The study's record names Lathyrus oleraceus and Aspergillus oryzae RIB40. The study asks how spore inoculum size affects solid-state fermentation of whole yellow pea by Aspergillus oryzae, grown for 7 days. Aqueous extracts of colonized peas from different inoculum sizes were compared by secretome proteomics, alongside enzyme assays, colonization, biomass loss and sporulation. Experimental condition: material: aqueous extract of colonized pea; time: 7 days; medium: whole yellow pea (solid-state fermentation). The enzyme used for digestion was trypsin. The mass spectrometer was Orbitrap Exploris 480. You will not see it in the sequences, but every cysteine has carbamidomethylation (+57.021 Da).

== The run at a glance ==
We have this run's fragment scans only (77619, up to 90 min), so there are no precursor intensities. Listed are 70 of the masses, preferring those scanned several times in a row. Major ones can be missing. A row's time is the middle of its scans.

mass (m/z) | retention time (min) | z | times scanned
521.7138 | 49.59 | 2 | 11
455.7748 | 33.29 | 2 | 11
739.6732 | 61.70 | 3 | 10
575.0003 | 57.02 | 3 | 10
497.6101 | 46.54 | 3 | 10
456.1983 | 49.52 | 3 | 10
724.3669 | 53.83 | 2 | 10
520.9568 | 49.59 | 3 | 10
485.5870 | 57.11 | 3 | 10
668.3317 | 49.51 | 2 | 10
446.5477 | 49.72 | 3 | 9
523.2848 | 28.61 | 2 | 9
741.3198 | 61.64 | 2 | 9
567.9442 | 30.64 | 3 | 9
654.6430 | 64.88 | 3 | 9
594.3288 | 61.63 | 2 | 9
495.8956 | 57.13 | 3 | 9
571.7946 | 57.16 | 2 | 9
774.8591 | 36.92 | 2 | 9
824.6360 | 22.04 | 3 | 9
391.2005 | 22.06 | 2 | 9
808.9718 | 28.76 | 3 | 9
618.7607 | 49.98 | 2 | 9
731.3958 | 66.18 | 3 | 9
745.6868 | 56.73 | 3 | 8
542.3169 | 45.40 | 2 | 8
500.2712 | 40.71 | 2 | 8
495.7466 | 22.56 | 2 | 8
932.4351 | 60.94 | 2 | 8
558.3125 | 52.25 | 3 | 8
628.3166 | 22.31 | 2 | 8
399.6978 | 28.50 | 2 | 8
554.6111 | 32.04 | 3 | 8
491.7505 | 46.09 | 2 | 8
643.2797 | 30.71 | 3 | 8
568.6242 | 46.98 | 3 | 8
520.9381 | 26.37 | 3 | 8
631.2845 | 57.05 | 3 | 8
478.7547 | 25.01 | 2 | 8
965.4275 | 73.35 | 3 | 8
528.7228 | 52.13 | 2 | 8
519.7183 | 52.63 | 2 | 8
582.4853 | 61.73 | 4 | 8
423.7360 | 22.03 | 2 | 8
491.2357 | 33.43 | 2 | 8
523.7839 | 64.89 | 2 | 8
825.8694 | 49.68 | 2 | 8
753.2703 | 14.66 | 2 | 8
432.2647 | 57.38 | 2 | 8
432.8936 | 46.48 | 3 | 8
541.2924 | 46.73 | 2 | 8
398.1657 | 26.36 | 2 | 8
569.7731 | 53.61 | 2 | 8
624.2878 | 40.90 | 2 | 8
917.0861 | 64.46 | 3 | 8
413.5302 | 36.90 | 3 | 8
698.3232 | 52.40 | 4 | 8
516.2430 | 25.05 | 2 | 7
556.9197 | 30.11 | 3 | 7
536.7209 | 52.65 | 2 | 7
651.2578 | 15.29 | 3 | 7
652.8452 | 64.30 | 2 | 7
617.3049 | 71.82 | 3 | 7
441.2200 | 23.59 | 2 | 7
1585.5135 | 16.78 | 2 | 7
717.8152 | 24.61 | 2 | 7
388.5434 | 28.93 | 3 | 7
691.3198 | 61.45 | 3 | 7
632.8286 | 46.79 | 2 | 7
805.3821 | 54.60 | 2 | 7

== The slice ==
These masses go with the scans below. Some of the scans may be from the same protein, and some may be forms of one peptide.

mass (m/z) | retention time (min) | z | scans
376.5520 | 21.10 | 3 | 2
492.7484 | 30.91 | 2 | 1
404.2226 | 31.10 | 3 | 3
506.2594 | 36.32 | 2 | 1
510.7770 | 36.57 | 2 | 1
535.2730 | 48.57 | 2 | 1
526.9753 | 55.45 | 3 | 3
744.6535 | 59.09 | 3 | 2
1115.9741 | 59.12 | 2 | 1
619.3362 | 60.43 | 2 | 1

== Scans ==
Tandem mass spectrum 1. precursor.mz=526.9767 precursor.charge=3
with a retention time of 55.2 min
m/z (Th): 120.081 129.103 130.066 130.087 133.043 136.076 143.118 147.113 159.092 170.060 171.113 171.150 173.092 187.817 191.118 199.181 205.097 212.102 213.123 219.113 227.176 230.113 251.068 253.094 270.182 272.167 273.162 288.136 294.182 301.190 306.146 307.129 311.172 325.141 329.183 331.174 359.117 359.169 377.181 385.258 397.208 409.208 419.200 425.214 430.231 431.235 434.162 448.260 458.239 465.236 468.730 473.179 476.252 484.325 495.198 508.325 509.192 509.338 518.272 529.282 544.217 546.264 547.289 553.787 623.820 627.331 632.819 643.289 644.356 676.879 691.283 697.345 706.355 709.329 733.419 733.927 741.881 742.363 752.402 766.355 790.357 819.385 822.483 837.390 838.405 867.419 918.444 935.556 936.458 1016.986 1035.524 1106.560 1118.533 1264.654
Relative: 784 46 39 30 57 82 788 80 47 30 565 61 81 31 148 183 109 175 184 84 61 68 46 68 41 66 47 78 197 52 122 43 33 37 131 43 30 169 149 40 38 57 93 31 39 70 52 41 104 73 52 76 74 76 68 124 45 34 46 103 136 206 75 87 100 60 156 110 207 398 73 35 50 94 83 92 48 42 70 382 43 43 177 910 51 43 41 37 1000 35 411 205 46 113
Ions assigned:
y2 +PR	272.167
y3 +I	385.258
y4 +V	484.325
y5 +C	644.356
y11(2+)	676.879
y12(2+) +I	733.419
b2 +LI	227.176
b7	822.483
b8 +I	935.556
a2	199.181
imm(C(cam))	133.043
y12(2+) 13C	733.927
First choice: LIVRPNEICVIPR
Probability correct: 90%
Runners-up: none found

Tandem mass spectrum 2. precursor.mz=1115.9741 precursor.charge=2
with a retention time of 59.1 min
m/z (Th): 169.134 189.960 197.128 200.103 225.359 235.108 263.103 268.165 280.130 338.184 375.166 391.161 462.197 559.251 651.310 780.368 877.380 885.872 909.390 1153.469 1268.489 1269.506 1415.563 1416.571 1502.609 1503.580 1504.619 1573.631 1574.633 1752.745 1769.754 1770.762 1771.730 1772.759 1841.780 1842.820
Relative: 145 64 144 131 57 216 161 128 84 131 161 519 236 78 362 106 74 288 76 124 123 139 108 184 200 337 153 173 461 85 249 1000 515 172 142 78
Ions assigned:
y2 +YR	338.184
y5 +PSE	651.310
y7 +EE	909.390
y9 +DE	1153.469
y10 +D	1268.489
y11 +F	1415.563
y12 +S	1502.609
y13 +A	1573.631
y15 +PV	1769.754
b2 +DF	263.103
b3 +Q	391.161
b4 +A	462.197
b5 +P	559.251
y15-NH3	1752.745
a2	235.108
APV internal	268.165
y11 13C	1416.571
First choice: DFQAPVASFDDEEEPSEYR
Probability correct: 99%
Runners-up: none found

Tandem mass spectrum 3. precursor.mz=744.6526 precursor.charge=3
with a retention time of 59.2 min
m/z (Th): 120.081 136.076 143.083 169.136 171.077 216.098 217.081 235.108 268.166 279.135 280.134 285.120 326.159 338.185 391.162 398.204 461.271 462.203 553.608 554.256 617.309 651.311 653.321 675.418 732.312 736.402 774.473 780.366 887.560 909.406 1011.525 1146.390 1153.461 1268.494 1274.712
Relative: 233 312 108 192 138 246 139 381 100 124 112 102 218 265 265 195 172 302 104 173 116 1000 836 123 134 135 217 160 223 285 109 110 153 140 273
Ions assigned:
y2 +YR	338.185
y4 +SE	554.256
y5 +P	651.311
y5(2+)	326.159
y6 +E	780.366
y7 +E	909.406
y9 +DE	1153.461
y10 +D	1268.494
b3 +DFQ	391.162
b4 +A	462.203
a2	235.108
SE internal	217.081
APV internal	268.166
imm(F)	120.081
imm(Y)	136.076
First choice: DFQAPVASFDDEEEPSEYR isolated at M+1
Probability correct: 99%
Runners-up: none found

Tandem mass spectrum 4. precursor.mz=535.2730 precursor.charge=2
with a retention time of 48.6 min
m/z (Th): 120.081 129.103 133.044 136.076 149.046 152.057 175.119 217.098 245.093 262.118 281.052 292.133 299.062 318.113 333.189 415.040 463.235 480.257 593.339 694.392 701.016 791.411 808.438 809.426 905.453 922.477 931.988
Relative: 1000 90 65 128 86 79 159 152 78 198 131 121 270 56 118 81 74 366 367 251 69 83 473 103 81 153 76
Ions assigned:
y1 +R	175.119
y3 +SA	333.189
y4 +F	480.257
y5 +L	593.339
y6 +T	694.392
y7 +N	808.438
y8 +N	922.477
b2 +FN	262.118
y4-NH3	463.235
y7-NH3	791.411
y8-NH3	905.453
b2-NH3	245.093
imm(F)	120.081
First choice: FNNTLFSAR
Probability correct: 99%
Runners-up: none found

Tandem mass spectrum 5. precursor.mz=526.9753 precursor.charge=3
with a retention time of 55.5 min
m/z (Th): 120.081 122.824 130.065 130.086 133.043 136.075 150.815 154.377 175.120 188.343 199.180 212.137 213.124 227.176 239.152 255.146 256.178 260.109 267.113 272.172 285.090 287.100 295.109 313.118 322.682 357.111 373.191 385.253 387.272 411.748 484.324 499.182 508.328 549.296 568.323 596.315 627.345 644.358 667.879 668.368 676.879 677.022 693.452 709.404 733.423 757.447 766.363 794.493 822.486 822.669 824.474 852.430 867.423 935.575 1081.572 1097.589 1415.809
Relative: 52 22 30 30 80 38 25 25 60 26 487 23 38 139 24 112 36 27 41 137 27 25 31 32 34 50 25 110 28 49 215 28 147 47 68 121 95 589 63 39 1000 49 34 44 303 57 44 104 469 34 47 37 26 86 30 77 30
The same precursor as scan 1 and at about the same time. Shared peaks include scan 1's b7, b8, y2, y3, y4, y5, y11(2+) and y12(2+).
Ions assigned:
y1 +R	175.120
y2 +P	272.172
y3 +I	385.253
y4 +V	484.324
y5 +C	644.358
y5(2+)	322.682
y6 +I	757.447
y9 +PNE	1097.589
y9(2+)	549.296
y10(2+) +R	627.345
y11(2+) +V	676.879
y12(2+) +I	733.423
b2 +LI	227.176
b6	693.452
b7 +E	822.486
b7(2+)	411.748
b8 +I	935.575
y2-NH3	255.146
y11-H2O(2+)	667.879
y11-NH3(2+)	668.368
a2	199.180
a7	794.493
VR internal	256.178
CV internal	260.109
ICV internal	373.191
imm(C(cam))	133.043
First choice: LIVRPNEICVIPR
Probability correct: 99%
Runners-up: none found

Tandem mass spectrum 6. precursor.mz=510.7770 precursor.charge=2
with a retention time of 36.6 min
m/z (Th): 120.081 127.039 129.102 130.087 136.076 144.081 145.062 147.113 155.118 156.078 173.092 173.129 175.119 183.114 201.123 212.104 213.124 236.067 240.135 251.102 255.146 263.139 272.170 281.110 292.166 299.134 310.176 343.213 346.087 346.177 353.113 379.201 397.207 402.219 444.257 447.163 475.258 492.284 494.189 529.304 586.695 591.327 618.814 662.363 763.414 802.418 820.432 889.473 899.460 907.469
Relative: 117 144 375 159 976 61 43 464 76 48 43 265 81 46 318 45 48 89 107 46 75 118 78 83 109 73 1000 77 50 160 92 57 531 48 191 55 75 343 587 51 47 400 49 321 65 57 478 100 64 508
Ions assigned:
y1 +R	175.119
y2 +P	272.170
y3 +A	343.213
y4 +T	444.257
y5 +F	591.327
y6 +A	662.363
y7 +T	763.414
y8 +G	820.432
y9 +S	907.469
b2 +LS	201.123
y2-NH3	255.146
y8-H2O	802.418
b2-H2O	183.114
b3-H2O	240.135
a2	173.129
imm(F)	120.081
First choice: LSGTAFTAPR
Probability correct: 99%
Runners-up: none found

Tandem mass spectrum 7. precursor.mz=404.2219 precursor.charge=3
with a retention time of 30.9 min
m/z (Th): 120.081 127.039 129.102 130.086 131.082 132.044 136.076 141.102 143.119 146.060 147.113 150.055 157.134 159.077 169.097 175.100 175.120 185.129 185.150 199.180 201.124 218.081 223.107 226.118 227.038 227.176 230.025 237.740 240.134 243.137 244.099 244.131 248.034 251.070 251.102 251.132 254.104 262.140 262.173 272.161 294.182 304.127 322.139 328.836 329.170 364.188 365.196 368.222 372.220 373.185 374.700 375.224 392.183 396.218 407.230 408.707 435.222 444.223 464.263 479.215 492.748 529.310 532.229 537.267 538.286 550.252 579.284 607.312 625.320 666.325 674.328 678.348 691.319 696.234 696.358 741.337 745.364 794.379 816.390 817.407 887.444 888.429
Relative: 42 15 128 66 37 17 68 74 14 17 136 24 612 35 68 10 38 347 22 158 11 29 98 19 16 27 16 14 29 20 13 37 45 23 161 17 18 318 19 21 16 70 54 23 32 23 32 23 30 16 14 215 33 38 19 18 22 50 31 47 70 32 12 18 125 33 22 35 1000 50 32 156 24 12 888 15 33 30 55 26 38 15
Ions assigned:
y1 +K	147.113
y2 +F	294.182
y4 +EN	537.267
y5 +H	674.328
y6 +A	745.364
y6(2+)	373.185
y7(2+) +A	408.707
y8 +A	887.444
y8(2+)	444.223
y9(2+) +P	492.748
y9(3+)	328.836
b2 +II	227.176
y1-H2O	129.102
y1-NH3	130.086
y8-H2O(2+)	435.222
a2	199.180
imm(F)	120.081
First choice: IIPAAAHENFK
Probability correct: 90%
Runners-up: none found

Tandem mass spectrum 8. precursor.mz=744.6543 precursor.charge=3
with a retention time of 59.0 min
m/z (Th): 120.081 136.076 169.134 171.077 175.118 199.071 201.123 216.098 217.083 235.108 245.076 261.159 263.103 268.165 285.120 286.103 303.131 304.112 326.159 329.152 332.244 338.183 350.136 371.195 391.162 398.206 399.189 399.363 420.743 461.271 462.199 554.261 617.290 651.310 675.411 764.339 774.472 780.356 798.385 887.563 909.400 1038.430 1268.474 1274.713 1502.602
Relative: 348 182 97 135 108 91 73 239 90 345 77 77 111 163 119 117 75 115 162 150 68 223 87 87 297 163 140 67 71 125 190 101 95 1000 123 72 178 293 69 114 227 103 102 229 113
Ions assigned:
y1 +R	175.118
y2 +Y	338.183
y4 +SE	554.261
y5 +P	651.310
y5(2+)	326.159
y6 +E	780.356
y7 +E	909.400
y8 +E	1038.430
y10 +DD	1268.474
y12 +SF	1502.602
b2 +DF	263.103
b3 +Q	391.162
b4 +A	462.199
b8-H2O	798.385
a2	235.108
SE-H2O internal	199.071
SE internal	217.083
DE internal	245.076
APV internal	268.165
SFD internal	350.136
PVASFD internal	617.290
imm(F)	120.081
imm(Y)	136.076
First choice: DFQAPVASFDDEEEPSEYR isolated at M+1
Probability correct: 99%
Runners-up: none found

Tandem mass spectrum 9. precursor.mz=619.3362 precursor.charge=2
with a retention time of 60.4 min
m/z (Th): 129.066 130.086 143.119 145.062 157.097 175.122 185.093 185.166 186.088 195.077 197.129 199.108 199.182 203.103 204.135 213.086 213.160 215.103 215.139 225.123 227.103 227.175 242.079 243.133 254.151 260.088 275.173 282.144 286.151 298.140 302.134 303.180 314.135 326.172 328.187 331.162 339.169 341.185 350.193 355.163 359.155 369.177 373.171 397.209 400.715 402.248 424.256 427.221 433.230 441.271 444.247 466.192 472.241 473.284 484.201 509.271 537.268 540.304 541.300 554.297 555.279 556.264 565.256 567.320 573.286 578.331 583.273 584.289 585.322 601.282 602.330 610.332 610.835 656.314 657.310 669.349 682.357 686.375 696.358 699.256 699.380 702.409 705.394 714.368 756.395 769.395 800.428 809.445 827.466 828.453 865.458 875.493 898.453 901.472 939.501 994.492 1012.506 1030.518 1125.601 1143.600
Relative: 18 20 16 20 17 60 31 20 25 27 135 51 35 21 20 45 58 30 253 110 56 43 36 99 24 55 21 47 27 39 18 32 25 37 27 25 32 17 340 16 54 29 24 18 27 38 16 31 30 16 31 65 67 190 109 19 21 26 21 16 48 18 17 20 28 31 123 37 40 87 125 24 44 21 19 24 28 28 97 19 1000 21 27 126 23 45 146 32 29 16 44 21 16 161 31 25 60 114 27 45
Ions assigned:
y2 +GK	204.135
y3 +A	275.173
y5 +YA	509.271
y6 +M[Oxidation]	656.314
y7 +L	769.395
y9 +GI	939.501
b2 +QG	186.088
y1-NH3	130.086
y7-CH4SO	705.394
y8-NH3	865.458
y8-NH3(2+)	433.230
b3-NH3	282.144
b4-NH3	339.169
p-H2O(2+)	610.332
First choice: QGLGILM[Oxidation]YAAGK
Probability correct: 90%
Runners-up: none found
Another precursor seems to contribute: ELGSDVLLETTPEAVQR [z=3] - b2 243.133, y2 303.180, y3 402.248, y4 473.284, b6 601.282, y5 602.330, y6 699.380, b7 714.368, y7 800.428, y8 901.472, y9 1030.518, y10 1143.600

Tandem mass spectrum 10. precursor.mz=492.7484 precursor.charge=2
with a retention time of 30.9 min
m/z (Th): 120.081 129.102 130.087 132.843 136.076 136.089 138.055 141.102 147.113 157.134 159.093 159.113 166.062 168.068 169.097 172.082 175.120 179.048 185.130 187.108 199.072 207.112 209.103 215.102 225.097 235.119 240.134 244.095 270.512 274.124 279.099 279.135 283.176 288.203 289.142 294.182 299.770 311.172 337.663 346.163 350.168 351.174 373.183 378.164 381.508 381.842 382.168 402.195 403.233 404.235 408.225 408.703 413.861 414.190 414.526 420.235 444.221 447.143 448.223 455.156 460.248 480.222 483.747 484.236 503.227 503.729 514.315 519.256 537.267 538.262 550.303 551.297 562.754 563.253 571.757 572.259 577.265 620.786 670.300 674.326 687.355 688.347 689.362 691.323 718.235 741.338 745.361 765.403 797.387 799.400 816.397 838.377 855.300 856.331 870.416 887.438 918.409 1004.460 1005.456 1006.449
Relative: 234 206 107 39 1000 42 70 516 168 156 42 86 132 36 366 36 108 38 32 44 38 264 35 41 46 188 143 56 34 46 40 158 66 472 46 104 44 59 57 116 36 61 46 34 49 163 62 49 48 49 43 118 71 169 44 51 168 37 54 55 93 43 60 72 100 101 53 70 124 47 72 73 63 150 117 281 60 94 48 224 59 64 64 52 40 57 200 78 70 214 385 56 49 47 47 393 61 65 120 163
Compared with scan 7, the neutral mass is about 226.16 Da lighter. Shared peaks include scan 7's y2, y4, y5, y6, y6(2+), y7(2+), y8 and y8(2+).
Ions assigned:
y1 +K	147.113
y2 +F	294.182
y3 +N	408.225
y4 +E	537.267
y5 +H	674.326
y5(2+)	337.663
y6 +A	745.361
y6(2+)	373.183
y7 +A	816.397
y7(2+)	408.703
y8 +A	887.438
y8(2+)	444.221
b2 +PA	169.097
b3 +A	240.134
b4 +A	311.172
b5 +H	448.223
b6 +E	577.265
b6(2+)	289.142
b7 +N	691.323
b7(2+)	346.163
b8 +F	838.377
y1-H2O	129.102
y1-NH3	130.087
y4-H2O	519.256
y8-NH3	870.416
a2	141.102
a4	283.176
a5	420.235
p-H2O(2+)	483.747
p-NH3(2+)	484.236
imm(F)	120.081
First choice: PAAAHENFK
Probability correct: 99%
Runners-up: none found

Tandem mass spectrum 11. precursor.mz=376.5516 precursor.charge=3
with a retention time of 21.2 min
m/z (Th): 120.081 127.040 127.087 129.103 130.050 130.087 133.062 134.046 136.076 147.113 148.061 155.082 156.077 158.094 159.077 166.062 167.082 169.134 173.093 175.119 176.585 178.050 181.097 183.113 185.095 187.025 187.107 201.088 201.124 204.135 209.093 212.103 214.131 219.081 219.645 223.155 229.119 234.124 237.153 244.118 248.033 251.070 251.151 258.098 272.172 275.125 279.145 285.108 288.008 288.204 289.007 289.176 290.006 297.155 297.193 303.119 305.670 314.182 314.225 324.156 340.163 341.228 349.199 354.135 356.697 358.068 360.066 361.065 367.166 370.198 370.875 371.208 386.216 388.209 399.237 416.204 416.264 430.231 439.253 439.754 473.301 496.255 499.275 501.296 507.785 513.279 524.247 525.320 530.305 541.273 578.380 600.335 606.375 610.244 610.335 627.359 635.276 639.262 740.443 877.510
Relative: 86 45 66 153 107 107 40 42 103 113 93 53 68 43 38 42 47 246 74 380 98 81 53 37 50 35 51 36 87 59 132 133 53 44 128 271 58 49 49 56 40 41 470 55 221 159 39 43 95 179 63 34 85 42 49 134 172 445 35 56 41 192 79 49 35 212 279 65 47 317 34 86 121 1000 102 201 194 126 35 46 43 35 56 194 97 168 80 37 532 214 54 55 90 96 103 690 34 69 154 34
Ions assigned:
y1 +R	175.119
y2 +L	288.204
y3 +Q	416.264
y4 +N	530.305
y5 +P	627.359
y5(2+)	314.182
y6 +I	740.443
y7 +H	877.510
y7(2+)	439.253
y8(2+) +H	507.785
b2 +LH	251.151
b3 +H	388.209
b4 +I	501.296
b6(2+) +PN	356.697
y1-NH3	158.094
y3-NH3	399.237
y4-NH3	513.279
y5-NH3	610.335
y5-NH3(2+)	305.670
y8-NH3(2+)	499.275
b3-H2O	370.198
a2	223.155
a4	473.301
p-NH3(3+)	370.875
PN internal	212.103
HH internal	275.125
PNQ internal	340.163
First choice: LHHIPNQLR
Probability correct: 99%
Runners-up: none found

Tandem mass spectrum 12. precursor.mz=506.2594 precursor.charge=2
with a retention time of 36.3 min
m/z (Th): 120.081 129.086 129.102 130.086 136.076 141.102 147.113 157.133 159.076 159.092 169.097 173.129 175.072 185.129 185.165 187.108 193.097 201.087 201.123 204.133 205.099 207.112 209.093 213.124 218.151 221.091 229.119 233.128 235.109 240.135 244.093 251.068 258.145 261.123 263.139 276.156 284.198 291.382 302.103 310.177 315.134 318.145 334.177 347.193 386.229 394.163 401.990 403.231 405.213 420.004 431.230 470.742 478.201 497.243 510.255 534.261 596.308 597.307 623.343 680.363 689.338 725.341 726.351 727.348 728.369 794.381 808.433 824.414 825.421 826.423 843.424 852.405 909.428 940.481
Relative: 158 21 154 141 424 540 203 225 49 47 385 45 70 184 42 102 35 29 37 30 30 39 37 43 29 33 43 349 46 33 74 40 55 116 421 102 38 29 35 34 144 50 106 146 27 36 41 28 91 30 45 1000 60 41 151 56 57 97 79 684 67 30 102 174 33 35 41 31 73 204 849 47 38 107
Ions assigned:
y1 +K	147.113
y2 +E	276.156
y3 +A	347.193
y4 +Y	510.255
y5 +L	623.343
y6 +G	680.363
y7 +Y	843.424
y8 +P	940.481
y8(2+)	470.742
b2 +AP	169.097
y1-H2O	129.102
y1-NH3	130.086
y2-H2O	258.145
y7-H2O	825.421
a2	141.102
YG-CO internal	193.097
AE internal	201.087
YA-CO internal	207.112
YG internal	221.091
PY-CO internal	233.128
YA internal	235.109
PY internal	261.123
PYG internal	318.145
YGL internal	334.177
GLYA internal	405.213
PYGL internal	431.230
YGLY internal	497.243
imm(Y)	136.076
First choice: APYGLYAEK
Probability correct: 99%
Runners-up: none found

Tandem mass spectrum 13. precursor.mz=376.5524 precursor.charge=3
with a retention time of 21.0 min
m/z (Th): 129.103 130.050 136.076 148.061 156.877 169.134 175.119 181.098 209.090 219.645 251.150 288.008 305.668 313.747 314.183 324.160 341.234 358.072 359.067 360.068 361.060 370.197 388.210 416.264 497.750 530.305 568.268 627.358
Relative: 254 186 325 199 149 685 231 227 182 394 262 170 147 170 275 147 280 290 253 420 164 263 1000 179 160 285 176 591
The same precursor as scan 11 and at about the same time. Recurring here: scan 11's b2, b3, y1, y3, y4, y5 and y5(2+).
Ions assigned:
y1 +R	175.119
y3 +QL	416.264
y4 +N	530.305
y5 +P	627.358
y5(2+)	314.183
b2 +LH	251.150
b3 +H	388.210
y5-NH3(2+)	305.668
b3-H2O	370.197
First choice: LHHIPNQLR
Probability correct: 99%
Runners-up: none found

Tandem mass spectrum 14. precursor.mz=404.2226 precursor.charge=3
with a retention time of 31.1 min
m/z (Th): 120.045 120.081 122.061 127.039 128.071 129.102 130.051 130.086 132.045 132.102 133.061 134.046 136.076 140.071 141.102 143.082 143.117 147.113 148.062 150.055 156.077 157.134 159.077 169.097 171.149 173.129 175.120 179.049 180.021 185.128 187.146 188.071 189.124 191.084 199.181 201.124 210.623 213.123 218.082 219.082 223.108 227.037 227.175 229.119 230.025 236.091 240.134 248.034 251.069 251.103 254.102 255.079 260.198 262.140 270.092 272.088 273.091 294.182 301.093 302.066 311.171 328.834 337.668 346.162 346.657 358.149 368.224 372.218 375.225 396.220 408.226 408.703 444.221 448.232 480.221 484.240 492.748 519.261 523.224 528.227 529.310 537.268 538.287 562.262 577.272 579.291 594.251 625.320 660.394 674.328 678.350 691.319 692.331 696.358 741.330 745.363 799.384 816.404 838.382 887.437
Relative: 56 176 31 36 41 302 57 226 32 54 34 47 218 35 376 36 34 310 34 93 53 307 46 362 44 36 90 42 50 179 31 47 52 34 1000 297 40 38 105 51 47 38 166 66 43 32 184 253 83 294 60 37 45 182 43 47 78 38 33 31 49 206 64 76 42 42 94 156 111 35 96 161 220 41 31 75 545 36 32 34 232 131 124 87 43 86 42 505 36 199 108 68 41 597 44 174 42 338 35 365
Same precursor as scan 7 and at about the same time. Shared peaks include scan 7's y4, y5, y6, y7(2+), y8, y8(2+), y9(2+) and y9(3+).
Ions assigned:
y1 +K	147.113
y2 +F	294.182
y3 +N	408.226
y4 +E	537.268
y5 +H	674.328
y5(2+)	337.668
y6 +A	745.363
y7 +A	816.404
y7(2+)	408.703
y8 +A	887.437
y8(2+)	444.221
y9(2+) +P	492.748
y9(3+)	328.834
b2 +II	227.175
y1-H2O	129.102
y1-NH3	130.086
y4-H2O	519.261
y7-NH3	799.384
y9-NH3(2+)	484.240
a2	199.181
PAA internal	240.134
PAAA internal	311.171
PAAAH internal	448.232
PAAAHE internal	577.272
imm(F)	120.081
First choice: IIPAAAHENFK
Probability correct: 99%
Runners-up: none found
Another precursor seems to contribute: LASYLDK [z=2] - b2 185.128, y2 262.140, y3 375.225, y4 538.287, y5 625.320, y6 696.358

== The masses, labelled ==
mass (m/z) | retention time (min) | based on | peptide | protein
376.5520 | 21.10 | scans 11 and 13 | LHHIPNQLR | homogentisate 1,2-dioxygenase (Q2ULZ3)
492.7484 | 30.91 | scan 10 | PAAAHENFK | homogentisate 1,2-dioxygenase (Q2ULZ3)
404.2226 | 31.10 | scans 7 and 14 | IIPAAAHENFK | homogentisate 1,2-dioxygenase (Q2ULZ3)
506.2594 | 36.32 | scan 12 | APYGLYAEK | homogentisate 1,2-dioxygenase (Q2ULZ3)
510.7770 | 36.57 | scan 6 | LSGTAFTAPR | homogentisate 1,2-dioxygenase (Q2ULZ3)
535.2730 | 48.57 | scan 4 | FNNTLFSAR | homogentisate 1,2-dioxygenase (Q2ULZ3)
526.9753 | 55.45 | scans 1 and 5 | LIVRPNEICVIPR | homogentisate 1,2-dioxygenase (Q2ULZ3)
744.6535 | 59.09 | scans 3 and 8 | DFQAPVASFDDEEEPSEYR isolated at M+1 | homogentisate 1,2-dioxygenase (Q2ULZ3)
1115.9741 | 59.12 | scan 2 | DFQAPVASFDDEEEPSEYR | homogentisate 1,2-dioxygenase (Q2ULZ3)
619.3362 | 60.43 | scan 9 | QGLGILM[Oxidation]YAAGK | homogentisate 1,2-dioxygenase (Q2ULZ3)

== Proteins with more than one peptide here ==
- Scans 1, 2, 3, 4, 5, 6, 7, 8, 9, 10, 11, 12, 13 and 14: 9 peptides of homogentisate 1,2-dioxygenase (AO090003000210, Q2ULZ3). These scans cover residues 41-59, 70-80, 98-106, 135-146, 178-190, 233-251 and 256-264 of its 449 residues.